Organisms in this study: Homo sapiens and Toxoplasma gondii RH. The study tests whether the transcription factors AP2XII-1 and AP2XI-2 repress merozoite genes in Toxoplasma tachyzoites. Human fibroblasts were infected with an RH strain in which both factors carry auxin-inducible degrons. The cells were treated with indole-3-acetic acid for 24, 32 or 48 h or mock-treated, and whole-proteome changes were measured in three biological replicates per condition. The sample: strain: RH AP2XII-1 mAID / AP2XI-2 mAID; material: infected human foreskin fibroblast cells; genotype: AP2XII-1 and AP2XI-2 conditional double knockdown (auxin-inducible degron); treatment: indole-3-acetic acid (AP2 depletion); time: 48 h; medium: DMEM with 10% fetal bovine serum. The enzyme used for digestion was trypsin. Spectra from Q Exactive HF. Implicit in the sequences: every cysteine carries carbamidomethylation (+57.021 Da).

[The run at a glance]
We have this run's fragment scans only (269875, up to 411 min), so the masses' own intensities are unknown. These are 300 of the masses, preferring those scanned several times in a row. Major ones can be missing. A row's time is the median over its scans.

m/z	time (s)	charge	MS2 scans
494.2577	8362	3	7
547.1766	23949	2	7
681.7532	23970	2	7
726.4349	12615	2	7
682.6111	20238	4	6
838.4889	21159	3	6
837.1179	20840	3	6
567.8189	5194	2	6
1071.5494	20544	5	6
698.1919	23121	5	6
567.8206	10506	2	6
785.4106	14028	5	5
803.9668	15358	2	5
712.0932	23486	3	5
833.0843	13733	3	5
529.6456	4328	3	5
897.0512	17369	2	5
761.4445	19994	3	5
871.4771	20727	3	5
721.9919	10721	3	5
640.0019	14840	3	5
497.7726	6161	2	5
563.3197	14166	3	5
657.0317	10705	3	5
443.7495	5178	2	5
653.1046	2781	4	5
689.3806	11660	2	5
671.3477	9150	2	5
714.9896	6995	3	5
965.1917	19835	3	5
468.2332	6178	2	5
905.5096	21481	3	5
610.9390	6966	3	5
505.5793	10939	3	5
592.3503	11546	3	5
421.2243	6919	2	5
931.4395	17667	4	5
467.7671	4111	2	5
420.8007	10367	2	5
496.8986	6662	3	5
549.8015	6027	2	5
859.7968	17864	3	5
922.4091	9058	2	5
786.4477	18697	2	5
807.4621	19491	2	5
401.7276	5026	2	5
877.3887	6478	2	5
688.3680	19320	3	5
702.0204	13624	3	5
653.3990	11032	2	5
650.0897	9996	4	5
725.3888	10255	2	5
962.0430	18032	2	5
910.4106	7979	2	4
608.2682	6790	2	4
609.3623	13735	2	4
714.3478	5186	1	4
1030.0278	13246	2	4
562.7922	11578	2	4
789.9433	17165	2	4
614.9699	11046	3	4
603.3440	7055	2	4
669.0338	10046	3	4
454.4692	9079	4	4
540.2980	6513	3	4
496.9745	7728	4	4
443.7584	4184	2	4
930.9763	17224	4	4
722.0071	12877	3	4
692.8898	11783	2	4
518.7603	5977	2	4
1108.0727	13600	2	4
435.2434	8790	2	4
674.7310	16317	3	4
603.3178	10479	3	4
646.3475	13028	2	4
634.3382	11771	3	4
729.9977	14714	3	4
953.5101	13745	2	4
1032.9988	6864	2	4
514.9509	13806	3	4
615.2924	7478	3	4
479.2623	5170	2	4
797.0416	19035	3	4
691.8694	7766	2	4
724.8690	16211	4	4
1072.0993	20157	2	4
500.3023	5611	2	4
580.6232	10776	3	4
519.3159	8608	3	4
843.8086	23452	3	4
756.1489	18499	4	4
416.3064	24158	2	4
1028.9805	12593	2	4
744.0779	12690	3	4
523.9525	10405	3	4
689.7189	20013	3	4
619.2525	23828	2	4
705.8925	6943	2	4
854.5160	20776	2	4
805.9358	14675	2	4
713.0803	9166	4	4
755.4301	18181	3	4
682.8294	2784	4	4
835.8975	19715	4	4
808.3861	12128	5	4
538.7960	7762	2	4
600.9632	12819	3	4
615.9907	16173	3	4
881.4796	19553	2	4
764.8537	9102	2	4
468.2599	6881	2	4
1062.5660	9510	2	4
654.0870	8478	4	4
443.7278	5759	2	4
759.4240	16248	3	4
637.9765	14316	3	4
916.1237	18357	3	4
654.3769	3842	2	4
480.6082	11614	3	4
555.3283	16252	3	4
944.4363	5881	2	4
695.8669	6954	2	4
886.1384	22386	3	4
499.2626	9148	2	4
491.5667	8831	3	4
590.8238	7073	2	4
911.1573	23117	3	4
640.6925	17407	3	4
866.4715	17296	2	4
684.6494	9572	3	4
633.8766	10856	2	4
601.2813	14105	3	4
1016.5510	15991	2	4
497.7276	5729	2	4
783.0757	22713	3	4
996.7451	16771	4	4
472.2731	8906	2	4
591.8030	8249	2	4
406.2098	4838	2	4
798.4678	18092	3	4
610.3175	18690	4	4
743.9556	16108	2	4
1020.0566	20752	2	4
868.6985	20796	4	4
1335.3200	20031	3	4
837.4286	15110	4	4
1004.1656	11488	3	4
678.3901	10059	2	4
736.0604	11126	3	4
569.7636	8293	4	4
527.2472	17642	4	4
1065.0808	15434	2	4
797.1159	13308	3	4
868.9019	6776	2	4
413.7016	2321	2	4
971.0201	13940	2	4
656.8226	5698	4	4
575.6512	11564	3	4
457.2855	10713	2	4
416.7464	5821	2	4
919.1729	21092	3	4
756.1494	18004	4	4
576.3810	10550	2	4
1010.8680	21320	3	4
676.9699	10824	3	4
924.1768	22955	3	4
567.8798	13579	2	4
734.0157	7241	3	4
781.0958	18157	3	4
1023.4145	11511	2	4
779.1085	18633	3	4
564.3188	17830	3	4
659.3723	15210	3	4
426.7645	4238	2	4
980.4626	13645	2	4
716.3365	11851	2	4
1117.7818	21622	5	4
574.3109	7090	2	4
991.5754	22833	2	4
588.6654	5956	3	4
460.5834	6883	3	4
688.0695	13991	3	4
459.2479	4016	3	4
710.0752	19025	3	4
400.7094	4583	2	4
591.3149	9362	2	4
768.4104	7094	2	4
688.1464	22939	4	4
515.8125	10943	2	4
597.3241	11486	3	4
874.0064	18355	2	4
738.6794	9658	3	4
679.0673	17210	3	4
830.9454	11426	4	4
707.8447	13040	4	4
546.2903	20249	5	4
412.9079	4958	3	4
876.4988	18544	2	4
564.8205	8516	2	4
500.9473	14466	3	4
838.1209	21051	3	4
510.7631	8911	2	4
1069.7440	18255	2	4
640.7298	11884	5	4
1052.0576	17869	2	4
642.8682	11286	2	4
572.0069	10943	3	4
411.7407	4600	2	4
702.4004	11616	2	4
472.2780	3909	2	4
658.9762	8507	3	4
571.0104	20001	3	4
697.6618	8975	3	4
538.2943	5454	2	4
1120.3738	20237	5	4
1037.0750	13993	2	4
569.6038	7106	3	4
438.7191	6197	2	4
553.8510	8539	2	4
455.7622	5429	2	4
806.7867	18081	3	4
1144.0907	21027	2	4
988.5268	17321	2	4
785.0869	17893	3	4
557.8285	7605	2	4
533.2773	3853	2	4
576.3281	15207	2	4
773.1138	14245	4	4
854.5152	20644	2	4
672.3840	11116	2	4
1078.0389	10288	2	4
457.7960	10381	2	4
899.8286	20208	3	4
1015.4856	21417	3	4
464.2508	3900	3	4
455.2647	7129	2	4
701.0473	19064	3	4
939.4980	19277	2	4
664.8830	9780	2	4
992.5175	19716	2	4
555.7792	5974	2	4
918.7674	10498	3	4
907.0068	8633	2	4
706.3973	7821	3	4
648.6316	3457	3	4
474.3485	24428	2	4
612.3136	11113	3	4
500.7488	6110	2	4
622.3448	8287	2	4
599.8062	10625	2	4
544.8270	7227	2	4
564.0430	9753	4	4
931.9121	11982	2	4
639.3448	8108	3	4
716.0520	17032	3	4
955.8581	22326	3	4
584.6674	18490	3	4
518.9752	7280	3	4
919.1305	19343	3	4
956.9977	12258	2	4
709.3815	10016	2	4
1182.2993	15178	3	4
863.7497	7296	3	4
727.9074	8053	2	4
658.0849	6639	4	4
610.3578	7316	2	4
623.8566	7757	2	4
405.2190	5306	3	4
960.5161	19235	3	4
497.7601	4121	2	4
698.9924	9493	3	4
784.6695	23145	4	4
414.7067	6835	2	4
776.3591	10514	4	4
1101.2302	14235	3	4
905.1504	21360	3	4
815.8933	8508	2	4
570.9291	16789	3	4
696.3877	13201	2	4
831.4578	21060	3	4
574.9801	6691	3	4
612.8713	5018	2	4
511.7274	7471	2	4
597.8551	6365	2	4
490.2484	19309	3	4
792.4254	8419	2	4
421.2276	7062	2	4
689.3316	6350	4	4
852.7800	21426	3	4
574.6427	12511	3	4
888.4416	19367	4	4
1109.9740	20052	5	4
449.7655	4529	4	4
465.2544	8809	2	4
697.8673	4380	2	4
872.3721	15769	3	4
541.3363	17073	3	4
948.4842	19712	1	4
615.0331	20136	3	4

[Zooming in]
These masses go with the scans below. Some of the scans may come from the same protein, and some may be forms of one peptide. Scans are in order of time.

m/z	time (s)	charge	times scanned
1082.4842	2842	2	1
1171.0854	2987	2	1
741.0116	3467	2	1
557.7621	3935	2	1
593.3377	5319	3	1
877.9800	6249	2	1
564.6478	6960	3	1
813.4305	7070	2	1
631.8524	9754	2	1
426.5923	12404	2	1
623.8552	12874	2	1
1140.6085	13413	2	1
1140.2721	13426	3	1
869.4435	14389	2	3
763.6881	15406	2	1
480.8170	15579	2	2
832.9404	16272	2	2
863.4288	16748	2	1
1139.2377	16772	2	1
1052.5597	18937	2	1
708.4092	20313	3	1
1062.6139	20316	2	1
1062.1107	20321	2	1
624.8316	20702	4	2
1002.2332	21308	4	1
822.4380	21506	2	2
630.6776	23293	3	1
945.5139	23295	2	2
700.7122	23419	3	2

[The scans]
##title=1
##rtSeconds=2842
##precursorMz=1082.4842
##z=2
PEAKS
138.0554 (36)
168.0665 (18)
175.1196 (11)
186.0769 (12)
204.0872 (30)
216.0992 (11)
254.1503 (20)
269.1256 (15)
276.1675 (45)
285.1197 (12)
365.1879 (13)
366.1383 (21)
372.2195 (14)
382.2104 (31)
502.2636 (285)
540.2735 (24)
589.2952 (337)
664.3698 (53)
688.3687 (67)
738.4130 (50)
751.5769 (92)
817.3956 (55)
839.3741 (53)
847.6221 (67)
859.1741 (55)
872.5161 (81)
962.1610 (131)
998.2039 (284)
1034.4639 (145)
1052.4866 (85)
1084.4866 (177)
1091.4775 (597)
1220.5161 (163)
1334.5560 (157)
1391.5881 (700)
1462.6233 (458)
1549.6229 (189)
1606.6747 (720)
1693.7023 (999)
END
Annotated peaks: y1+ +R (175.1196) | y2+ +T (276.1675) | y4+ +PE (502.2636) | y5+ +S (589.2952) | y6+ +V (688.3687) | y7+ +E (817.3956) | y9+ +GC (1034.4639) | y10+ +G (1091.4775) | y11+ +E (1220.5161) | y12+ +N (1334.5560) | y13+ +G (1391.5881) | y14+ +A (1462.6233) | y16+ +GS (1606.6747) | y17+ +S (1693.7023) | b3-H2O+ (254.1503) | b5-H2O+ (382.2104) | b7-H2O+ (540.2735) | int SAG (216.0992)
Hits:
1. LASAGASGSAGNEGGCEVSPETR: 99%
From: Conserved oligomeric Golgi complex subunit 3 (BN1205_107880, B6KRD0, Toxoplasma gondii)

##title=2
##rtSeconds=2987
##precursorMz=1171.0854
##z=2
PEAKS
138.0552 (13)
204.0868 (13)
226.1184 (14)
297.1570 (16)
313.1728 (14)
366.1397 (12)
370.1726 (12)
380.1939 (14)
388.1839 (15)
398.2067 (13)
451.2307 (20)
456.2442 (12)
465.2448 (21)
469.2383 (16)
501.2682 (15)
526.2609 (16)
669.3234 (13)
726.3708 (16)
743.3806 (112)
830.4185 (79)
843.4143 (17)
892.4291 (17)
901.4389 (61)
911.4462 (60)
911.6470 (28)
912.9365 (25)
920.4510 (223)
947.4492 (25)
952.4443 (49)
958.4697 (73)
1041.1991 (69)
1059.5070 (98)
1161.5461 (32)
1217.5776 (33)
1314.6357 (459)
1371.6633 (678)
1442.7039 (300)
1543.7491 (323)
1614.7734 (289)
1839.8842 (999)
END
Annotated peaks: y9+ (743.3806) | y10+ +S (830.4185) | y11+ +A (901.4389) | y12+ +G (958.4697) | y13+ +T (1059.5070) | y15+ +GT (1217.5776) | y16+ +P (1314.6357) | y17+ +G (1371.6633) | y18+ +A (1442.7039) | y19+ +T (1543.7491) | y20+ +A (1614.7734) | y21++ +A (843.4143) | y23+ +PG (1839.8842) | y23++ (920.4510) | b6+ (501.2682) | b9+ +PGA (726.3708) | y23-H2O++ (911.4462) | y24-NH3++ (947.4492) | int APG (226.1184) | int AAPG (297.1570) | int PSGGA (370.1726) | int PGAAT (398.2067) | int PGAATA (469.2383)
Hits:
1. LGSTAAPGAATAGPGTTGASPSGGAAGAR selected as M+1: 90%
From: Uncharacterized protein (TGRH88_046240, A0A7J6K0I7, Toxoplasma gondii)

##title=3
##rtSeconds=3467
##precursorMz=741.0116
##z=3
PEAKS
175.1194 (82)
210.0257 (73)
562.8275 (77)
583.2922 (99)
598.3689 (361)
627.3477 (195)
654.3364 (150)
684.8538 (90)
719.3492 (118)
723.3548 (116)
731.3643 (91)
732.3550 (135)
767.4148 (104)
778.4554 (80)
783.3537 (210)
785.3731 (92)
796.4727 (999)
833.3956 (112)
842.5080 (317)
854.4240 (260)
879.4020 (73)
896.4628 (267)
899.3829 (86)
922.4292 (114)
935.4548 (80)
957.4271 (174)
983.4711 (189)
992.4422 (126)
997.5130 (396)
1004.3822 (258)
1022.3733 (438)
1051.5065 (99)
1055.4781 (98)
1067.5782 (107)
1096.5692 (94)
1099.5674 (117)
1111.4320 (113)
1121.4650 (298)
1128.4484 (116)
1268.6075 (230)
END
Annotated peaks: y1+ +R (175.1194) | y6+ (598.3689) | y8+ +PT (796.4727) | y11+ +SDT (1099.5674) | b11+ (1022.3733) | b12+ +V (1121.4650) | y8-H2O+ (778.4554) | b11-H2O+ (1004.3822)
Hits:
1. EEDGPHGDGAGVSDTPTPAALAR selected as M+1: 60%
From: Uncharacterized protein (TGRH88_046240, A0A7J6K0I7, Toxoplasma gondii), if the peptide is right

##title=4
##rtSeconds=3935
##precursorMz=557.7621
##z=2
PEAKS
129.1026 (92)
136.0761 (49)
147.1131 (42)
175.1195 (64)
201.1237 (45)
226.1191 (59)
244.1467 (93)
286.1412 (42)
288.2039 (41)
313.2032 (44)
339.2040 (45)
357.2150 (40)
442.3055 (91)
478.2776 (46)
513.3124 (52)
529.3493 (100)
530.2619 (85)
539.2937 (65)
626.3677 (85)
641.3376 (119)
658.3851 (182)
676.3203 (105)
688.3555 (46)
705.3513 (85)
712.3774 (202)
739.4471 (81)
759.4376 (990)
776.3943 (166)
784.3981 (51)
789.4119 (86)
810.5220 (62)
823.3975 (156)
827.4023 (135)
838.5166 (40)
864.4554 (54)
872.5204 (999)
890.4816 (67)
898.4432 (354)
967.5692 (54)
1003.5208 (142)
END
Annotated peaks: y1+ +R (175.1195) | y4+ +VFG (478.2776) | y5+ +Y (641.3376) | y6+ +A (712.3774) | y7+ +D (827.4023) | y8+ +A (898.4432) | immonium Y (136.0761)
Hits:
1. SEADAYVFGR: 99%
From: Uncharacterized protein (TGRH88_046240, A0A7J6K0I7, Toxoplasma gondii)
Likely also present: DKLTELQLR [z=2] - y2+ (288.2039) | b3+ (357.2150) | y4+ (529.3493) | y5+ (658.3851) | y6+ (759.4376) | y7+ (872.5204)

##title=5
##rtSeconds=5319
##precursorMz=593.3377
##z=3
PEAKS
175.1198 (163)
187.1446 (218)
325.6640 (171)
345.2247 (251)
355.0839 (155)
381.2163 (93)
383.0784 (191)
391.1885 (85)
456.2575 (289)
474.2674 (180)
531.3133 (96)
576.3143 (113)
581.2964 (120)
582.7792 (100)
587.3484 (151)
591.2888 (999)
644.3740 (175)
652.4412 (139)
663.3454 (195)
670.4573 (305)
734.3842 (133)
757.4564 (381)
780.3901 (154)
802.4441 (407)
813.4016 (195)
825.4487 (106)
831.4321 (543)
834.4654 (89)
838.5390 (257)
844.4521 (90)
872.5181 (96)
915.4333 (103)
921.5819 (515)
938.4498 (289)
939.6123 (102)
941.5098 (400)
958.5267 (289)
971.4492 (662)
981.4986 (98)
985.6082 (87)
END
Annotated peaks: y1+ +R (175.1198) | y6+ (576.3143) | y7+ +S (663.3454) | y8+ +A (734.3842) | y9+ +P (831.4321) | b16++ (802.4441)
Hits:
1. LQLLHQTLPASATAASR: 90%
From: Uncharacterized protein (TGRH88_046240, A0A7J6K0I7, Toxoplasma gondii)

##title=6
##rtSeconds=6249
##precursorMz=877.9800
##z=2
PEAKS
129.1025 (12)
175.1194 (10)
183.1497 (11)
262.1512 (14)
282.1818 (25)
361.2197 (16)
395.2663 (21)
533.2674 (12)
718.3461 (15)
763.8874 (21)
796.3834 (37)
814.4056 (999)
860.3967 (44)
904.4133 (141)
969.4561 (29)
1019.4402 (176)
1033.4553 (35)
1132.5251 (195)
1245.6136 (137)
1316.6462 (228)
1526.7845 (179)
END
Annotated peaks: y1+ +R (175.1194) | y2+ +S (262.1512) | y6+ (718.3461) | y8+ +GE (904.4133) | y9+ +D (1019.4402) | y10+ +L (1132.5251) | y11+ +L (1245.6136) | y12+ +A (1316.6462) | y14+ +PI (1526.7845) | int PIA (282.1818) | int PIAL (395.2663)
Hits:
1. KVPIALLDGEQVNDSR selected as M+1: 99%
From: Glutathione S-transferase, N-terminal domain-containing protein (TGVEG_249630, A0A125YP29, Toxoplasma gondii)

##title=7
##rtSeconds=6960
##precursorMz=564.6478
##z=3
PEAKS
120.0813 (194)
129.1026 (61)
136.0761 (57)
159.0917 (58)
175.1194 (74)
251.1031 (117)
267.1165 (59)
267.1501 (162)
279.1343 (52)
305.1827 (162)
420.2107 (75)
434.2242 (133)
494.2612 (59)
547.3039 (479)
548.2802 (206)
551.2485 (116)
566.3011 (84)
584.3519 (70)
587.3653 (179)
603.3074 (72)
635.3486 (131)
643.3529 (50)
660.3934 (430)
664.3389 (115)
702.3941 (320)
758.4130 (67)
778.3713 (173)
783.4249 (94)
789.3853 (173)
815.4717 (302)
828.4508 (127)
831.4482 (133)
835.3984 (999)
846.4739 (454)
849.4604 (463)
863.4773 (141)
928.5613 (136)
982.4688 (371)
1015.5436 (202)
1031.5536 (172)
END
Annotated peaks: y3+ +TGK (305.1827) | y4+ +E (434.2242) | y5+ +L (547.3039) | y6+ +L (660.3934) | y9+ +NAW (1031.5536) | y1-H2O+ (129.1026) | b8-H2O+ (828.4508) | immonium W (159.0917)
Hits:
1. HKNPALNAWLLETGK: 90%
From: Glutathione S-transferase, N-terminal domain-containing protein (TGVEG_249630, A0A125YP29, Toxoplasma gondii)

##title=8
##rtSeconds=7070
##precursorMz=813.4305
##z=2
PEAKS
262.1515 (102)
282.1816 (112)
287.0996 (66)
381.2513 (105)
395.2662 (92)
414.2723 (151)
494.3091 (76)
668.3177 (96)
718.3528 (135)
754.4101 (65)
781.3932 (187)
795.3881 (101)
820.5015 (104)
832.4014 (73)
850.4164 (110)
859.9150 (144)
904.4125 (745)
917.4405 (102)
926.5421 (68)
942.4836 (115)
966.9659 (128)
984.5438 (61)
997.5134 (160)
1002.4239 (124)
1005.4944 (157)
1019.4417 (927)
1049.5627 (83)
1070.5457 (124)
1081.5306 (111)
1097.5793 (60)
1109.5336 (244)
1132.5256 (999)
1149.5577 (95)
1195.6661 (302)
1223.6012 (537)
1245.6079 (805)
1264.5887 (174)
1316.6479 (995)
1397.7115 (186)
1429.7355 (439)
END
Annotated peaks: y2+ +SR (262.1515) | y6+ (718.3528) | y8+ +GE (904.4125) | y9+ +D (1019.4417) | y10+ +L (1132.5256) | y11+ +L (1245.6079) | y12+ +A (1316.6479) | y13+ +I (1429.7355) | b4+ (381.2513) | y9-NH3+ (1002.4239) | int PIA (282.1816) | int PIAL (395.2662)
Hits:
1. VPIALLDGEQVNDSR: 99%
From: Glutathione S-transferase, N-terminal domain-containing protein (TGVEG_249630, A0A125YP29, Toxoplasma gondii)

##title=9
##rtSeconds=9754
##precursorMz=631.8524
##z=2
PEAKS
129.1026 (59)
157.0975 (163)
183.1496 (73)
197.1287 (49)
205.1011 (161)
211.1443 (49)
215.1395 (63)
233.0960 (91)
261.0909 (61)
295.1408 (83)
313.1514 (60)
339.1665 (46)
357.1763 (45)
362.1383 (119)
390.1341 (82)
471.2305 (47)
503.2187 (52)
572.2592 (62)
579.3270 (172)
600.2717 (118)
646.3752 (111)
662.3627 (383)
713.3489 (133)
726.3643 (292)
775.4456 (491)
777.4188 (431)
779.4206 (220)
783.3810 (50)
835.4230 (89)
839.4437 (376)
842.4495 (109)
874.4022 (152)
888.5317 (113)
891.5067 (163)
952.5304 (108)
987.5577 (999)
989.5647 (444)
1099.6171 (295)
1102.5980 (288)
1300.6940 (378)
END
Annotated peaks: y5+ (579.3270) | y6+ +M[+15.9949] (726.3643) | y7+ +L (839.4437) | y8+ +L (952.5304) | b2+ +VG (157.0975) | y6-CH4SO+ (662.3627) | y7-CH4SO+ (775.4456) | y8-CH4SO+ (888.5317) | a2+ (129.1026)
Hits:
1. VGGPLLM[+15.9949]FAVSR: 90%
From: Glutathione S-transferase, N-terminal domain-containing protein (TGVEG_249630, A0A125YP29, Toxoplasma gondii)

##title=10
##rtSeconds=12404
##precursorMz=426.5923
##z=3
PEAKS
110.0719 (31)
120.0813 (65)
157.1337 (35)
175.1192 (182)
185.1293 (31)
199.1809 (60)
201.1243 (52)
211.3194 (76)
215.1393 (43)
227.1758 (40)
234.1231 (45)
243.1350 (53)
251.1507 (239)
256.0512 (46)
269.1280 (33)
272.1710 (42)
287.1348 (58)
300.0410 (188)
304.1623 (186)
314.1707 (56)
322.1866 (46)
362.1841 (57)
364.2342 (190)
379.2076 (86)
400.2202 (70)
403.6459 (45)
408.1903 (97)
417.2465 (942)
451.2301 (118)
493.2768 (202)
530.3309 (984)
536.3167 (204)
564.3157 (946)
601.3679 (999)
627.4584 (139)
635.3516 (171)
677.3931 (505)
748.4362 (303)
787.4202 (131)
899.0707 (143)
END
Annotated peaks: y1+ +R (175.1192) | y2+ +E (304.1623) | y3+ +L (417.2465) | y4+ +L (530.3309) | y5+ +A (601.3679) | b2+ +LH (251.1507) | b3+ +L (364.2342) | b4+ +E (493.2768) | b5+ +A (564.3157) | b6+ +L (677.3931) | b7+ +A (748.4362) | y2-NH3+ (287.1348) | y3-NH3+ (400.2202) | a5+ (536.3167) | int AL-CO (157.1337) | int AL (185.1293) | int LL-CO (199.1809) | int LE-CO (215.1393) | int LL (227.1758) | int LE (243.1350) | int LEA (314.1707) | int HLEA (451.2301) | immonium H (110.0719)
Hits:
1. LHLEALALLER: 99%
From: Uncharacterized protein (TGRH88_046240, A0A7J6K0I7, Toxoplasma gondii)

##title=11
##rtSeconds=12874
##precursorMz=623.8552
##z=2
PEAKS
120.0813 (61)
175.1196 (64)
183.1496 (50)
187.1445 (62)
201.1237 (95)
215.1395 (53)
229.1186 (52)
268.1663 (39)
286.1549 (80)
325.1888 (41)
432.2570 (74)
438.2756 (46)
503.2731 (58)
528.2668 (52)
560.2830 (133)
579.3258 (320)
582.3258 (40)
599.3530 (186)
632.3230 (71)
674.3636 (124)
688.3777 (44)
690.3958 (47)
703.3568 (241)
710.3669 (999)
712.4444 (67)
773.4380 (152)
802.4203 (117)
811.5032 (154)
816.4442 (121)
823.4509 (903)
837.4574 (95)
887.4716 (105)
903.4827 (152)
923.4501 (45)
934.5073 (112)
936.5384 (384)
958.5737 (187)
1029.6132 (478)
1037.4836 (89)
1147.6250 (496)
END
Relative to scan 9, this peptide measures about 15.99 Da lighter. Shared peaks include that scan's y5+. Moved by the same mass: scan 9's y6+ to 710.3669, y7+ to 823.4509, y8+ to 936.5384.
Annotated peaks: y1+ +R (175.1196) | y4+ +AVS (432.2570) | y5+ +F (579.3258) | y6+ +M (710.3669) | y7+ +L (823.4509) | y8+ +L (936.5384) | y11+ +GGP (1147.6250) | int GPL (268.1663) | int GGPL (325.1888) | immonium F (120.0813)
Hits:
1. VGGPLLMFAVSR: 99%
From: Glutathione S-transferase, N-terminal domain-containing protein (TGVEG_249630, A0A125YP29, Toxoplasma gondii)
Likely also present: TLAFVLPVVER [z=2] - b2+ (215.1395) | y5+ (599.3530) | y7+ (811.5032) | y8+ (958.5737) | y9+ (1029.6132)

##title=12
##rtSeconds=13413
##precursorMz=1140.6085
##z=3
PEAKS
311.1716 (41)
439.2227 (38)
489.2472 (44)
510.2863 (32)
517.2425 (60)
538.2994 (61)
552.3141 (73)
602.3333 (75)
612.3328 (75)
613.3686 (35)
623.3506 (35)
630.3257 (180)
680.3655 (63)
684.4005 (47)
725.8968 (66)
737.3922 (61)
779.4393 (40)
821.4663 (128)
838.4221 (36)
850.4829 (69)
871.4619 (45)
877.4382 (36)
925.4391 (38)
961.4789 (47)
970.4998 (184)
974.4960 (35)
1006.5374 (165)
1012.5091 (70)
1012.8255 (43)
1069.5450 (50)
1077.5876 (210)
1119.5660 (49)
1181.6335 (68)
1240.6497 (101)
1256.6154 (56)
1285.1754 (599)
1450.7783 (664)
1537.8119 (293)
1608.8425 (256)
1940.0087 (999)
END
Annotated peaks: y7+ (613.3686) | y8+ +A (684.4005) | y9+ +H (821.4663) | y11+ +GQ (1006.5374) | y12+ +A (1077.5876) | y13+ +Y (1240.6497) | y15+ +PL (1450.7783) | y15++ (725.8968) | y16+ +S (1537.8119) | y17+ +A (1608.8425) | y20+ +PAY (1940.0087) | y20++ (970.4998) | y27++ (1285.1754) | b7+ (538.2994) | b9+ +AA (680.3655) | b10+ +G (737.3922) | b11+ +L (850.4829) | y18-H2O++ (877.4382) | int AAPA (311.1716) | int PGSGAF (517.2425) | int PLYAGQ (630.3257)
Hits:
1. GVAAPAAAAGLPGSGAFLPAYASPLYAGQHAGPVAAAK selected as M+1: 90%
From: Uncharacterized protein (TGRH88_046240, A0A7J6K0I7, Toxoplasma gondii)

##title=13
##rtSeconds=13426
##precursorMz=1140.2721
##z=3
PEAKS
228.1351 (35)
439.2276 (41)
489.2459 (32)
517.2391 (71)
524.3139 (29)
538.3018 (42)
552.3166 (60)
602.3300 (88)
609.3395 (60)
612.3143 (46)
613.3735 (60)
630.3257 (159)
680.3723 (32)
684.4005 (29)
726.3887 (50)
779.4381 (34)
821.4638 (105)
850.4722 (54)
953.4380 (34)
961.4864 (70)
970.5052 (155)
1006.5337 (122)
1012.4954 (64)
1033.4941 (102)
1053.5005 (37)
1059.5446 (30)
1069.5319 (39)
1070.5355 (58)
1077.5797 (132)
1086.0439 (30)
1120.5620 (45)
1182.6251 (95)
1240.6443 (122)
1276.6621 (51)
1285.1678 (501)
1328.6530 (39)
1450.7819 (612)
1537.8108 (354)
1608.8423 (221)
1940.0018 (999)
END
Annotated peaks: y7+ (613.3735) | y8+ +A (684.4005) | y9+ +H (821.4638) | y11+ +GQ (1006.5337) | y12+ +A (1077.5797) | y13+ +Y (1240.6443) | y15+ +PL (1450.7819) | y16+ +S (1537.8108) | y17+ +A (1608.8423) | y20+ +PAY (1940.0018) | y20++ (970.5052) | y27++ (1285.1678) | b3+ +GVA (228.1351) | b7+ (538.3018) | b8+ +A (609.3395) | b9+ +A (680.3723) | b11+ +GL (850.4722) | y13-NH3++ (612.3143) | y20-H2O++ (961.4864) | y27-NH3++ (1276.6621) | int PAAAAG (439.2276) | int PGSGAF (517.2391) | int PLYAGQ (630.3257)
Hits:
1. GVAAPAAAAGLPGSGAFLPAYASPLYAGQHAGPVAAAK: 90%
From: Uncharacterized protein (TGRH88_046240, A0A7J6K0I7, Toxoplasma gondii)

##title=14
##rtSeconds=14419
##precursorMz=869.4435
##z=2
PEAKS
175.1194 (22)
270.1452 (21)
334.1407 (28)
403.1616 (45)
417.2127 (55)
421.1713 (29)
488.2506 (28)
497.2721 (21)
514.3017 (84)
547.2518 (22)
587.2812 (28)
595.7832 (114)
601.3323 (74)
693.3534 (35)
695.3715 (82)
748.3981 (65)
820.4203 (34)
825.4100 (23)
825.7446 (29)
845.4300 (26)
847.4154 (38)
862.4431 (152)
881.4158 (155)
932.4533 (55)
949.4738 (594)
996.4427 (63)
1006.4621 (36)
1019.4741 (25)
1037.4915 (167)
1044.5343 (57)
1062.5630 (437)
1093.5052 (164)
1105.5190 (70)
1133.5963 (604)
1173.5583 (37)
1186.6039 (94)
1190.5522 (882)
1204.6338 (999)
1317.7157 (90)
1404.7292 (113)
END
Annotated peaks: y1+ +R (175.1194) | y4+ +PLE (514.3017) | y5+ +S (601.3323) | y6+ +F (748.3981) | y7+ +N (862.4431) | y8+ +S (949.4738) | y9+ +L (1062.5630) | y10+ +A (1133.5963) | y11+ +A (1204.6338) | y12+ +I (1317.7157) | b3+ +AFD (334.1407) | b4+ +S (421.1713) | y4-NH3+ (497.2721) | y8-NH3+ (932.4533) | y15-NH3++ (825.4100) | b4-H2O+ (403.1616) | b6-H2O+ (587.2812)
Hits:
1. AFDSIAALSNFSPLER: 99%
From: Glutathione S-transferase, N-terminal domain-containing protein (TGVEG_249630, A0A125YP29, Toxoplasma gondii)
Likely also present: SISFIPPDGEFELMR [z=2] - y7+ (881.4158) | y8+ (996.4427) | y9+ (1093.5052) | y10+ (1190.5522)

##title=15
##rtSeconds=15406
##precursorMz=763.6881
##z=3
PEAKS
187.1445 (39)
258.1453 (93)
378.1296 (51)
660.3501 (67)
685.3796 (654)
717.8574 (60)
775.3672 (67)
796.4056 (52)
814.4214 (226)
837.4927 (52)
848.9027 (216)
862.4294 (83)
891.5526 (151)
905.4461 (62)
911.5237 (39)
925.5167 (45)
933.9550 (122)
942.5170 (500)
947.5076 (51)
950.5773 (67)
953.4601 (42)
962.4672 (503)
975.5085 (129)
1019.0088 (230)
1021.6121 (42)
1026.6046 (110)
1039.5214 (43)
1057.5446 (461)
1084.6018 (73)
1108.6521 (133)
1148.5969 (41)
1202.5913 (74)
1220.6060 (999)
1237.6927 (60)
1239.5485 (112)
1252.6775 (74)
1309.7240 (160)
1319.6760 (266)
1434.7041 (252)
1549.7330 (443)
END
Annotated peaks: y6+ (685.3796) | y8+ +EK (942.5170) | y9+ +D (1057.5446) | y9-H2O+ (1039.5214)
Hits:
1. ANNAREDDVDMDEKRPGEAR selected as M+1: 25%
From: Uncharacterized protein (TGRH88_046240, A0A7J6K0I7, Toxoplasma gondii), if the peptide is right

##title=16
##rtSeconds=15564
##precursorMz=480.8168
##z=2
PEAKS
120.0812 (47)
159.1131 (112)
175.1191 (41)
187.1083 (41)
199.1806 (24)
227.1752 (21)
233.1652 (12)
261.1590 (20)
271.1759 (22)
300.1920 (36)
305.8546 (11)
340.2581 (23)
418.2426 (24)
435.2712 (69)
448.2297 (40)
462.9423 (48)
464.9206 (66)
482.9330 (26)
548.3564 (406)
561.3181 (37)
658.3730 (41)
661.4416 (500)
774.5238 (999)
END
Annotated peaks: y1+ +R (175.1191) | y3+ +FL (435.2712) | y4+ +L (548.3564) | y5+ +L (661.4416) | y6+ +L (774.5238) | b2+ +SV (187.1083) | b3+ +L (300.1920) | y2-NH3+ (271.1759) | y3-NH3+ (418.2426) | a2+ (159.1131) | int LL-CO (199.1806) | int LL (227.1752) | int LF-CO (233.1652) | int LF (261.1590) | int LLL (340.2581) | immonium F (120.0812)
Hits:
1. SVLLLFLR: 99%
From: Uncharacterized protein (TGRH88_046240, A0A7J6K0I7, Toxoplasma gondii)

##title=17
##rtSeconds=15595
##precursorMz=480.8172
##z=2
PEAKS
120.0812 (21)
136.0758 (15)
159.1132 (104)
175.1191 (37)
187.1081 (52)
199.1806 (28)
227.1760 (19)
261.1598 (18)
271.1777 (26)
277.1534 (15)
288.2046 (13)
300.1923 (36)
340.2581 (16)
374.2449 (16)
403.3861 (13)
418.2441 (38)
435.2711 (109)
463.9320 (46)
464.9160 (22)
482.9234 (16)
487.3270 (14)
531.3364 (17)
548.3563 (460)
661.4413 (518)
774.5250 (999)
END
The same precursor as scan 16. Recurring here: scan 16's b2+, b3+, y1+, y3+, y4+, y5+ and y6+.
Annotated peaks: y1+ +R (175.1191) | y2+ +L (288.2046) | y3+ +F (435.2711) | y4+ +L (548.3563) | y5+ +L (661.4413) | y6+ +L (774.5250) | b2+ +SV (187.1081) | b3+ +L (300.1923) | y2-NH3+ (271.1777) | y3-NH3+ (418.2441) | a2+ (159.1132) | int LL-CO (199.1806) | int LL (227.1760) | int LF (261.1598) | int LLL (340.2581) | int LLF (374.2449) | int LLLF (487.3270) | immonium F (120.0812)
Hits:
1. SVLLLFLR: 99%
From: Uncharacterized protein (TGRH88_046240, A0A7J6K0I7, Toxoplasma gondii)

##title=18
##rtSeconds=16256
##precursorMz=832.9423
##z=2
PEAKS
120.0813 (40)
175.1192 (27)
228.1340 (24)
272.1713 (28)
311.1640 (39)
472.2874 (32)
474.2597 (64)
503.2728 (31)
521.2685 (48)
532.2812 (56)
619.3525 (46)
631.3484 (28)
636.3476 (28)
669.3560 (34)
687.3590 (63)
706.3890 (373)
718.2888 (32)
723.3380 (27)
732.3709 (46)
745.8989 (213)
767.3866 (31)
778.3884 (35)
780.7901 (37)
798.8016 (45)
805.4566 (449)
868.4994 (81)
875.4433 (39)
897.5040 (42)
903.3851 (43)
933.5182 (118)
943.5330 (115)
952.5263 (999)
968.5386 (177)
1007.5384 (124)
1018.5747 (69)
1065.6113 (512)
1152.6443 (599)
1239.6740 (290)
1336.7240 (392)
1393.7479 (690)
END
Annotated peaks: y1+ +R (175.1192) | y2+ +P (272.1713) | y4+ +LS (472.2874) | y5+ +F (619.3525) | y6+ +S (706.3890) | y7+ +V (805.4566) | y8+ +F (952.5263) | y9+ +L (1065.6113) | y10+ +S (1152.6443) | y11+ +S (1239.6740) | y12+ +P (1336.7240) | y13+ +G (1393.7479) | y14++ +P (745.8989) | int PSSLFV (631.3484) | immonium F (120.0813)
Hits:
1. SSPGPSSLFVSFLSPR: 99%
From: Uncharacterized protein (TGRH88_046240, A0A7J6K0I7, Toxoplasma gondii)

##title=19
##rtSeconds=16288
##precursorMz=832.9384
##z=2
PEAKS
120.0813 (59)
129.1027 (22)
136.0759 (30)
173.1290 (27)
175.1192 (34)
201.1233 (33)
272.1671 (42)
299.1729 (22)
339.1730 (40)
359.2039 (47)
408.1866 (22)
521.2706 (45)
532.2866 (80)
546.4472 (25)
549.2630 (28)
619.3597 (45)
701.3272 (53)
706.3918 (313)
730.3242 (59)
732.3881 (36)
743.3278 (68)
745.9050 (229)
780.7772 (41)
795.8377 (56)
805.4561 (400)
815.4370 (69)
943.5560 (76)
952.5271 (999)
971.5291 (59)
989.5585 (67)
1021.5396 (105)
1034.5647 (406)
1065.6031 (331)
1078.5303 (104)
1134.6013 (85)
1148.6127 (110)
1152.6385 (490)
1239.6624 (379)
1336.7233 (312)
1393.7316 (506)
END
Same precursor as scan 18. Shared peaks include scan 18's y7+, y8+, y9+, y10+, y11+, y12+, y13+ and y14++.
Annotated peaks: y1+ +R (175.1192) | y2+ +P (272.1671) | y3+ +S (359.2039) | y5+ +FL (619.3597) | y6+ +S (706.3918) | y7+ +V (805.4561) | y8+ +F (952.5271) | y9+ +L (1065.6031) | y10+ +S (1152.6385) | y11+ +S (1239.6624) | y12+ +P (1336.7233) | y13+ +G (1393.7316) | y14++ +P (745.9050) | b5-H2O+ (408.1866) | int SL-CO (173.1290) | int SL (201.1233) | immonium F (120.0813)
Hits:
1. SSPGPSSLFVSFLSPR: 99%
From: Uncharacterized protein (TGRH88_046240, A0A7J6K0I7, Toxoplasma gondii)

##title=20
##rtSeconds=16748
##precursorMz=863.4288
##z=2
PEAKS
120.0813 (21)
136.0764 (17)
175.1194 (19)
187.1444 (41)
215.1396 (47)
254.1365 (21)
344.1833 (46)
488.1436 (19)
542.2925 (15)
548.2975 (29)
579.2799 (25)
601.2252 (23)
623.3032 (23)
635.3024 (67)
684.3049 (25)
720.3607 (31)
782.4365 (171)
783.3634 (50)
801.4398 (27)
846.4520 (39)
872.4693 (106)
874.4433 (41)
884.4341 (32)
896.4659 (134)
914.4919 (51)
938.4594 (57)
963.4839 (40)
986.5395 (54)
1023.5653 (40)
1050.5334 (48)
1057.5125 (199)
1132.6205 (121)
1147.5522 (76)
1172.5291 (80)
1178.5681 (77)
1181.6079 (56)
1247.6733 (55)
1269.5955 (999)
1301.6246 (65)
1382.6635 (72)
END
Annotated peaks: y1+ +R (175.1194) | y8+ (1057.5125) | y9+ +D (1172.5291) | y10+ +P (1269.5955) | y10++ (635.3024) | y11+ +L (1382.6635) | b2+ +TL (215.1396) | b3+ +E (344.1833) | a2+ (187.1444) | int PDCD (488.1436) | immonium F (120.0813)
Hits:
1. TLELPDCDIFFSLR: 90%
From: Phosphodiesterase (BN1205_046920, B9QFV9, Toxoplasma gondii)

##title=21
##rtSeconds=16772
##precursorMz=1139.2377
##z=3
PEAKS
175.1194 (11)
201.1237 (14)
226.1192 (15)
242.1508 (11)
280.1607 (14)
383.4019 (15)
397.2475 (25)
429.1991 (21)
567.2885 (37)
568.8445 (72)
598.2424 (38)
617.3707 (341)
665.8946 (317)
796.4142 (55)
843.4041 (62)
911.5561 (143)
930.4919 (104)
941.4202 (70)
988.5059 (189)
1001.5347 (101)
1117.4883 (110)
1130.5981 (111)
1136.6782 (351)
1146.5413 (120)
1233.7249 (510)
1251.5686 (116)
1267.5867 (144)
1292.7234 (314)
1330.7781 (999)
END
Annotated peaks: y1+ +R (175.1194) | y9+ (911.5561) | y12+ +PGA (1136.6782) | y12++ (568.8445) | y13+ +P (1233.7249) | y13++ (617.3707) | y14+ +P (1330.7781) | y14++ (665.8946) | b7-H2O+ (567.2885) | int SL (201.1237) | int PAG (226.1192) | int ELEG (429.1991)
Hits:
1. GQAGSLAPAGGDAEAWELEGDTPPPGAPLSALLAAR selected as M+2: 60%
From: Uncharacterized protein (TGRH88_046240, A0A7J6K0I7, Toxoplasma gondii), if the peptide is right

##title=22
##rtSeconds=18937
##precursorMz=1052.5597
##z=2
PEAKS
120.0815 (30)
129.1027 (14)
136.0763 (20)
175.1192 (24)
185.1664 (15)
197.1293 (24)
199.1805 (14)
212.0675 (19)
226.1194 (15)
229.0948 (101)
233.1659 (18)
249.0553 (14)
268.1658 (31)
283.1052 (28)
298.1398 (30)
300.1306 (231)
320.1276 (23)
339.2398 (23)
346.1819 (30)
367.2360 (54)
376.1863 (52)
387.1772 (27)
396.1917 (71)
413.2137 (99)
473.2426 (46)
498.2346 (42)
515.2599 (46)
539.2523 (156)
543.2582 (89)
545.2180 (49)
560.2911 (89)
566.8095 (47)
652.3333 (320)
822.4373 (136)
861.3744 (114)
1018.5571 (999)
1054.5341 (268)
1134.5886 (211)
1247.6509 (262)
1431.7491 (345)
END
Annotated peaks: y3+ +NDK (376.1863) | y4+ +Y (539.2523) | y5+ +L (652.3333) | y7+ +AV (822.4373) | y9+ +PV (1018.5571) | y13+ (1431.7491) | b2+ +NN (229.0948) | b3+ +A (300.1306) | b4+ +L (413.2137) | b5+ +F (560.2911) | y1-H2O+ (129.1027) | b2-NH3+ (212.0675) | b3-NH3+ (283.1052) | b4-NH3+ (396.1917) | b5-NH3+ (543.2582) | int PV (197.1293) | int PVA (268.1658) | int PVAV (367.2360) | immonium F (120.0815) | immonium Y (136.0763)
Hits:
1. NNALFINALDPVAVLYNDK: 99%
From: Phosphodiesterase (BN1205_046920, B9QFV9, Toxoplasma gondii)

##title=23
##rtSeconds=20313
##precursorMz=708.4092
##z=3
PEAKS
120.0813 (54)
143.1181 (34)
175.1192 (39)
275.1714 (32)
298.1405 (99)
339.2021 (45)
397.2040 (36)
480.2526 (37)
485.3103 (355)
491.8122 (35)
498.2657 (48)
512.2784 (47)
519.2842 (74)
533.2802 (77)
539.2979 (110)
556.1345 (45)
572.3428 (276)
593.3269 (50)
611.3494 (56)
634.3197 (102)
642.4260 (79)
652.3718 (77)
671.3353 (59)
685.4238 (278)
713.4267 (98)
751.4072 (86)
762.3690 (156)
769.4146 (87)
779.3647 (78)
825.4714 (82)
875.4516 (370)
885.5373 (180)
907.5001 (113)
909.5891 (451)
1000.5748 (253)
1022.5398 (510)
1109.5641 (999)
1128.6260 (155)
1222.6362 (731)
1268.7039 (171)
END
Annotated peaks: y2+ +QK (275.1714) | y4+ +PI (485.3103) | y5+ +S (572.3428) | y6+ +L (685.4238) | y8+ +SL (885.5373) | y9+ +D (1000.5748) | y10+ +Q (1128.6260) | y13++ +ALL (713.4267) | b7+ (498.2657) | b8+ +L (611.3494) | b10+ +SA (769.4146) | b7-H2O+ (480.2526) | b10-H2O+ (751.4072) | a2+ (143.1181) | int PIQ (339.2021)
Hits:
1. AVGAGAALSALLQDSLLSPIQK: 99%
From: Uncharacterized protein (TGRH88_046240, A0A7J6K0I7, Toxoplasma gondii)

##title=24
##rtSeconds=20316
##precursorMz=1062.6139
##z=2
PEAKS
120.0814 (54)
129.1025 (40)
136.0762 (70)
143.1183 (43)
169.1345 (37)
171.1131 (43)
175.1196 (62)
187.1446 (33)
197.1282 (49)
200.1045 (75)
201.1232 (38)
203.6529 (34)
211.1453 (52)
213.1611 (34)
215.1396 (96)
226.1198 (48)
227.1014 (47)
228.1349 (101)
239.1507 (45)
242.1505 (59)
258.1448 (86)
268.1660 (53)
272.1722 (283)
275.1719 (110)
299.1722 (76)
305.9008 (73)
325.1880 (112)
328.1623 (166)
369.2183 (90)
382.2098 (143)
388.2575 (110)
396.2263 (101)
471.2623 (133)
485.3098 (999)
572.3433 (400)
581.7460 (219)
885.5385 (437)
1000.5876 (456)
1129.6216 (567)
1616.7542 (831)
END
Annotated peaks: y2+ +QK (275.1719) | y3+ +I (388.2575) | y4+ +P (485.3098) | y5+ +S (572.3433) | y8+ +SLL (885.5385) | b2+ +AV (171.1131) | b3+ +G (228.1349) | b4+ +A (299.1722) | y1-H2O+ (129.1025) | y2-NH3+ (258.1448) | a2+ (143.1183) | int AGA (200.1045)
Hits:
1. AVGAGAALSALLQDSLLSPIQK selected as M+1: 80%
2. AVGAGAALSALLQ[+0.9840]DSLLSPIQK: 10%
From: Uncharacterized protein (TGRH88_046240, A0A7J6K0I7, Toxoplasma gondii)

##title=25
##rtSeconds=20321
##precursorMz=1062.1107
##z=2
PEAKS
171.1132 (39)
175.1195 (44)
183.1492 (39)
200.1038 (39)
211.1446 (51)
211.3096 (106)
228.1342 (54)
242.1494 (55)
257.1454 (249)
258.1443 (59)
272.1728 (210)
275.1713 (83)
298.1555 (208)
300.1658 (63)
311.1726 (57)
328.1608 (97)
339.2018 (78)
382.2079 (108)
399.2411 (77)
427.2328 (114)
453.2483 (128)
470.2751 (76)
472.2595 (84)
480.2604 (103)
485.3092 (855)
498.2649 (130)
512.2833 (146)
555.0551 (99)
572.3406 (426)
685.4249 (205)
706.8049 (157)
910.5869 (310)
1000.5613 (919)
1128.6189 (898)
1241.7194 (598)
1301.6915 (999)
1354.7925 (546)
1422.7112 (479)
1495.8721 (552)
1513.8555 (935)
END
The same neutral mass as scan 23, at another charge and at about the same time. The peaks in common include scan 23's b7+, y2+, y4+, y5+, y6+, y9+ and y10+.
Annotated peaks: y2+ +QK (275.1713) | y4+ +PI (485.3092) | y5+ +S (572.3406) | y6+ +L (685.4249) | y9+ +DSL (1000.5613) | y10+ +Q (1128.6189) | y11+ +L (1241.7194) | y12+ +L (1354.7925) | b2+ +AV (171.1132) | b3+ +G (228.1342) | b6+ +AGA (427.2328) | b7+ +A (498.2649) | y2-NH3+ (258.1443) | b7-H2O+ (480.2604) | a7+ (470.2751) | int PI-CO (183.1492) | int AGA (200.1038) | int PI (211.1446) | int LQ (242.1494) | int PIQ (339.2018)
Hits:
1. AVGAGAALSALLQDSLLSPIQK: 99%
From: Uncharacterized protein (TGRH88_046240, A0A7J6K0I7, Toxoplasma gondii)

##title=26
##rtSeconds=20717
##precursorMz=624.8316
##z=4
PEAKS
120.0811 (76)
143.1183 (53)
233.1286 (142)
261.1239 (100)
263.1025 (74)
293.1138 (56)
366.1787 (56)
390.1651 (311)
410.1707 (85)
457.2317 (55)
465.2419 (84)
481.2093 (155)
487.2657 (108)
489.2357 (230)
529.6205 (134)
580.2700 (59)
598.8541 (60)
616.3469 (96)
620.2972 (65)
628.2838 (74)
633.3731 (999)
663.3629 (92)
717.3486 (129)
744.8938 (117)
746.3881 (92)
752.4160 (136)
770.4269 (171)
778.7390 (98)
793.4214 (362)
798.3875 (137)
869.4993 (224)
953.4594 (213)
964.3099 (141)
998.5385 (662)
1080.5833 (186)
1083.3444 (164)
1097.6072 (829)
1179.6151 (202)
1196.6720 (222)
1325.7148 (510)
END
Annotated peaks: y5+ (633.3731) | y6+ +H (770.4269) | y7+ +V (869.4993) | y8+ +E (998.5385) | y9+ +V (1097.6072) | y10+ +V (1196.6720) | y11+ +E (1325.7148) | y11++ (663.3629) | y12++ +Y (744.8938) | y13++ +P (793.4214) | b5+ (580.2700) | b7+ +FA (798.3875) | y5-NH3+ (616.3469) | y9-NH3+ (1080.5833) | a2+ (143.1183) | int PY-CO (233.1286) | int PY (261.1239) | int FD (263.1025) | int YE (293.1138) | int FFA (366.1787) | int PYE (390.1651) | int FDF (410.1707) | int EVVE (457.2317) | int VEVH (465.2419) | int DFFA (481.2093) | int PFNK (487.2657) | int PYEV (489.2357) | int PYEVVE (717.3486) | immonium F (120.0811)
Hits:
1. AVFDFFALPYEVVEVHPFNKK: 99%
From: Glutathione S-transferase, N-terminal domain-containing protein (TGVEG_249630, A0A125YP29, Toxoplasma gondii)

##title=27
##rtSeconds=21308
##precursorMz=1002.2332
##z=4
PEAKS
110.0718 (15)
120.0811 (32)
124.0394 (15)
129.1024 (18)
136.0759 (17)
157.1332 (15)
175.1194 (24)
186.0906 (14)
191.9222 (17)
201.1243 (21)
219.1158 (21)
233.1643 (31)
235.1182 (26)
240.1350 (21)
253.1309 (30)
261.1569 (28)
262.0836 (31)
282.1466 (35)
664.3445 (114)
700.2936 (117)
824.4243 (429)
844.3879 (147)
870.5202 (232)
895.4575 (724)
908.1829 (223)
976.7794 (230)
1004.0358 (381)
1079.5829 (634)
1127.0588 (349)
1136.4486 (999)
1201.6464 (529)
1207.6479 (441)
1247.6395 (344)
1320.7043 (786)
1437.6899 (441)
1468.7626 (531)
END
Annotated peaks: y1+ +R (175.1194) | y7+ (824.4243) | y8+ +A (895.4575) | y10+ +AL (1079.5829) | y11+ +Q (1207.6479) | y12+ +L (1320.7043) | b3+ +GM[+15.9949]G (262.0836) | b11+ (1136.4486) | y20-NH3++ (1127.0588) | y22-H2O++ (1247.6395) | int SL (201.1243) | int FL-CO (233.1643) | int FL (261.1569) | immonium H (110.0718) | immonium F (120.0811) | immonium Y (136.0759)
Hits:
1. GM[+15.9949]GASSEKDEQPTTGEIQSSLYSHFLQALASQISFSR selected as M+2: 55%
From: Uncharacterized protein (TGRH88_046240, A0A7J6K0I7, Toxoplasma gondii), if the peptide is right

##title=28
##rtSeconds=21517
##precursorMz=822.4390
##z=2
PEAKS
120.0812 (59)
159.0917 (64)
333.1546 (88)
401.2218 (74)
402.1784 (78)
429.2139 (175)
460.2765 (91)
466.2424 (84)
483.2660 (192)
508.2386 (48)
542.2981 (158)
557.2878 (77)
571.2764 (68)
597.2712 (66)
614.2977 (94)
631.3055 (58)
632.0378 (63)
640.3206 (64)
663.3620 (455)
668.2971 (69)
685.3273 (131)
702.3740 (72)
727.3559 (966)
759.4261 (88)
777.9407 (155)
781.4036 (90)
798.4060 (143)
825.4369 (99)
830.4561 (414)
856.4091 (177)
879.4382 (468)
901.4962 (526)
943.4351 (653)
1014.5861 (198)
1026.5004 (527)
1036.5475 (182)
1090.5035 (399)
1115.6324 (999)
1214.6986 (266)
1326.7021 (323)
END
Annotated peaks: y4+ (460.2765) | y7+ +EAV (759.4261) | y8+ +A (830.4561) | y9+ +A (901.4962) | y10+ +L (1014.5861) | y11+ +T (1115.6324) | y12+ +V (1214.6986) | immonium W (159.0917)
Hits:
1. GDAWVTLAAEAVEALK: 90%
From: Uncharacterized protein (TGRH88_046240, A0A7J6K0I7, Toxoplasma gondii)

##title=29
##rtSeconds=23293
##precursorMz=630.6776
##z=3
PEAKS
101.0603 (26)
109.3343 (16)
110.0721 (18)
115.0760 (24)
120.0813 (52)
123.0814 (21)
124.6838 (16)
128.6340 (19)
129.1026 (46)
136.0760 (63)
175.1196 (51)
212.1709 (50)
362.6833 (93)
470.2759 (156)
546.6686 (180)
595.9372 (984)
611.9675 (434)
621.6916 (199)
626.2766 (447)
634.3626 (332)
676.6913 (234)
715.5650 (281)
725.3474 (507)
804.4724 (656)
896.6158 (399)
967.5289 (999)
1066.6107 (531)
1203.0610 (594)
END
Annotated peaks: y1+ +R (175.1196) | y5+ (634.3626) | y7+ +GL (804.4724) | y8+ +Y (967.5289) | y9+ +V (1066.6107) | b6+ (626.2766) | b7+ +V (725.3474) | y4-NH3+ (470.2759) | immonium F (120.0813) | immonium Y (136.0760)
Hits:
1. NPDIADVVVYGLFQALR: 90%
From: Glutathione S-transferase, N-terminal domain-containing protein (TGVEG_249630, A0A125YP29, Toxoplasma gondii)

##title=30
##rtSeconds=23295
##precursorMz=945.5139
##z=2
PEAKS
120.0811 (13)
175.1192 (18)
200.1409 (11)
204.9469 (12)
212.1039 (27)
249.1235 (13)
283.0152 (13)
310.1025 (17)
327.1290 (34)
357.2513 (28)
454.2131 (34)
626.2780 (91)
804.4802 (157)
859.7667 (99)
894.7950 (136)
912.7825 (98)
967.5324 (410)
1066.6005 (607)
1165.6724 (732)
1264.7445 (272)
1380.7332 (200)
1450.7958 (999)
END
Same neutral mass as scan 29, at another charge and at about the same time. The peaks in common include that scan's b6+, y1+, y7+, y8+ and y9+.
Annotated peaks: y1+ +R (175.1192) | y7+ (804.4802) | y8+ +Y (967.5324) | y9+ +V (1066.6005) | y10+ +V (1165.6724) | y11+ +V (1264.7445) | y13+ +AD (1450.7958) | b2+ +NP (212.1039) | b3+ +D (327.1290) | b6+ +IAD (626.2780) | b3-NH3+ (310.1025) | immonium F (120.0811)
Hits:
1. NPDIADVVVYGLFQALR: 99%
From: Glutathione S-transferase, N-terminal domain-containing protein (TGVEG_249630, A0A125YP29, Toxoplasma gondii)

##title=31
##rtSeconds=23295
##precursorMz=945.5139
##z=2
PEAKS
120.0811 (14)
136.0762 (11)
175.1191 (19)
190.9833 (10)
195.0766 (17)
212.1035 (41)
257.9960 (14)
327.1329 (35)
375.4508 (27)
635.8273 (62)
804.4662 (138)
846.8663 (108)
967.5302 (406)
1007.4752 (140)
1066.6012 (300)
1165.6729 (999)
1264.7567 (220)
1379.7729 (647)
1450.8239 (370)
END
Same precursor as scan 30 and at about the same time. Shared peaks include scan 30's b3+, y1+, y7+, y8+, y9+, y10+, y11+ and y13+.
Annotated peaks: y1+ +R (175.1191) | y7+ (804.4662) | y8+ +Y (967.5302) | y9+ +V (1066.6012) | y10+ +V (1165.6729) | y11+ +V (1264.7567) | y12+ +D (1379.7729) | y13+ +A (1450.8239) | b2+ +NP (212.1035) | b3+ +D (327.1329) | b2-NH3+ (195.0766) | immonium F (120.0811) | immonium Y (136.0762)
Hits:
1. NPDIADVVVYGLFQALR: 99%
From: Glutathione S-transferase, N-terminal domain-containing protein (TGVEG_249630, A0A125YP29, Toxoplasma gondii)

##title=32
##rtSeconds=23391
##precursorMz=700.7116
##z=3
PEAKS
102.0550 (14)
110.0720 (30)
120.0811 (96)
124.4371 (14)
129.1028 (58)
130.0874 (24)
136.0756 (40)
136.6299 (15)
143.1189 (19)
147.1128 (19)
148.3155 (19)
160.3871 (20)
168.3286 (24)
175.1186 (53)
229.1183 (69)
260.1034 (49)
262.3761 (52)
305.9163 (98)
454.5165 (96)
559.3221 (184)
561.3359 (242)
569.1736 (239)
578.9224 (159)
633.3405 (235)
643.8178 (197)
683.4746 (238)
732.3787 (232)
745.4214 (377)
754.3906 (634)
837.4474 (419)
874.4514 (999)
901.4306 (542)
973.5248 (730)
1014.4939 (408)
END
Annotated peaks: y1+ +R (175.1186) | y5+ (559.3221) | y7+ +SV (745.4214) | y8+ +E (874.4514) | y9+ +V (973.5248) | b7+ (754.3906) | b8+ +M[+15.9949] (901.4306) | b9+ +L (1014.4939) | int VE (229.1183) | immonium E (102.0550) | immonium H (110.0720) | immonium F (120.0811)
Hits:
1. HADVFLAM[+15.9949]LLVESVAALER: 90%
From: Uncharacterized protein (TGRH88_046240, A0A7J6K0I7, Toxoplasma gondii)

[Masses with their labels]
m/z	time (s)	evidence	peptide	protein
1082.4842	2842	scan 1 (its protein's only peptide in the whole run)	LASAGASGSAGNEGGCEVSPETR	Conserved oligomeric Golgi complex subunit 3 (B6KRD0) (rests on one peptide)
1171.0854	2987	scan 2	LGSTAAPGAATAGPGTTGASPSGGAAGAR selected as M+1	Uncharacterized protein (A0A7J6K0I7)
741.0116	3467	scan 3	EEDGPHGDGAGVSDTPTPAALAR selected as M+1 (uncertain)	Uncharacterized protein (A0A7J6K0I7), if the peptide is right
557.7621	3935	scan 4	SEADAYVFGR	Uncharacterized protein (A0A7J6K0I7)
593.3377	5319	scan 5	LQLLHQTLPASATAASR	Uncharacterized protein (A0A7J6K0I7)
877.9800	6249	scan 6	KVPIALLDGEQVNDSR selected as M+1	Glutathione S-transferase, N-terminal domain-containing protein (A0A125YP29)
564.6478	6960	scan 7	HKNPALNAWLLETGK	Glutathione S-transferase, N-terminal domain-containing protein (A0A125YP29)
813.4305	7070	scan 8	VPIALLDGEQVNDSR	Glutathione S-transferase, N-terminal domain-containing protein (A0A125YP29)
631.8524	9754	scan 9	VGGPLLM[+15.9949]FAVSR	Glutathione S-transferase, N-terminal domain-containing protein (A0A125YP29)
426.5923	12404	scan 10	LHLEALALLER	Uncharacterized protein (A0A7J6K0I7)
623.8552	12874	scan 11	VGGPLLMFAVSR	Glutathione S-transferase, N-terminal domain-containing protein (A0A125YP29)
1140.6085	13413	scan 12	GVAAPAAAAGLPGSGAFLPAYASPLYAGQHAGPVAAAK selected as M+1	Uncharacterized protein (A0A7J6K0I7)
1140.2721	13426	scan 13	GVAAPAAAAGLPGSGAFLPAYASPLYAGQHAGPVAAAK	Uncharacterized protein (A0A7J6K0I7)
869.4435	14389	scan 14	AFDSIAALSNFSPLER	Glutathione S-transferase, N-terminal domain-containing protein (A0A125YP29)
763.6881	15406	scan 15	ANNAREDDVDMDEKRPGEAR selected as M+1 (only a guess)	Uncharacterized protein (A0A7J6K0I7), if the peptide is right
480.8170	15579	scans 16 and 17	SVLLLFLR	Uncharacterized protein (A0A7J6K0I7)
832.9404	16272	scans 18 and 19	SSPGPSSLFVSFLSPR	Uncharacterized protein (A0A7J6K0I7)
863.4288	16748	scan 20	TLELPDCDIFFSLR	Phosphodiesterase (B9QFV9)
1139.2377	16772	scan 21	GQAGSLAPAGGDAEAWELEGDTPPPGAPLSALLAAR selected as M+2 (uncertain)	Uncharacterized protein (A0A7J6K0I7), if the peptide is right
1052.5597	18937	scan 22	NNALFINALDPVAVLYNDK	Phosphodiesterase (B9QFV9)
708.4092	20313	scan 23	AVGAGAALSALLQDSLLSPIQK	Uncharacterized protein (A0A7J6K0I7)
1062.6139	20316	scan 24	AVGAGAALSALLQDSLLSPIQK selected as M+1 (uncertain)	Uncharacterized protein (A0A7J6K0I7)
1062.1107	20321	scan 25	AVGAGAALSALLQDSLLSPIQK	Uncharacterized protein (A0A7J6K0I7)
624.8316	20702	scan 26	AVFDFFALPYEVVEVHPFNKK	Glutathione S-transferase, N-terminal domain-containing protein (A0A125YP29)
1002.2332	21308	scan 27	GM[+15.9949]GASSEKDEQPTTGEIQSSLYSHFLQALASQISFSR selected as M+2 (uncertain)	Uncharacterized protein (A0A7J6K0I7), if the peptide is right
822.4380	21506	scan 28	GDAWVTLAAEAVEALK	Uncharacterized protein (A0A7J6K0I7)
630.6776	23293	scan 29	NPDIADVVVYGLFQALR	Glutathione S-transferase, N-terminal domain-containing protein (A0A125YP29)
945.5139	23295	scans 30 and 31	NPDIADVVVYGLFQALR	Glutathione S-transferase, N-terminal domain-containing protein (A0A125YP29)
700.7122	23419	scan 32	HADVFLAM[+15.9949]LLVESVAALER	Uncharacterized protein (A0A7J6K0I7)

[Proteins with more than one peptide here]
- Scans 2, 4, 5, 10, 12, 13, 16, 17, 18, 19, 23, 24, 25, 28 and 32: 10 peptides of Uncharacterized protein (TGRH88_046240, A0A7J6K0I7, Toxoplasma gondii). These scans cover residues 83-120, 415-436, 921-936, 1161-1170, 1189-1221, 1299-1306, 1460-1470, 1519-1537 and 1774-1802 of its 3700 residues. Scans 3, 15, 21 and 27 may belong here too.
- Scans 6, 7, 8, 9, 11, 14, 26, 29, 30 and 31: 7 peptides of Glutathione S-transferase, N-terminal domain-containing protein (TGVEG_249630, A0A125YP29, Toxoplasma gondii). These scans cover residues 215-235, 249-264, 321-336, 341-352, 393-409 and 419-433 of its 438 residues.
- Scans 20 and 22: 2 peptides of Phosphodiesterase (BN1205_046920, B9QFV9, Toxoplasma gondii). These scans cover residues 1392-1410 and 1424-1437 of its 1676 residues.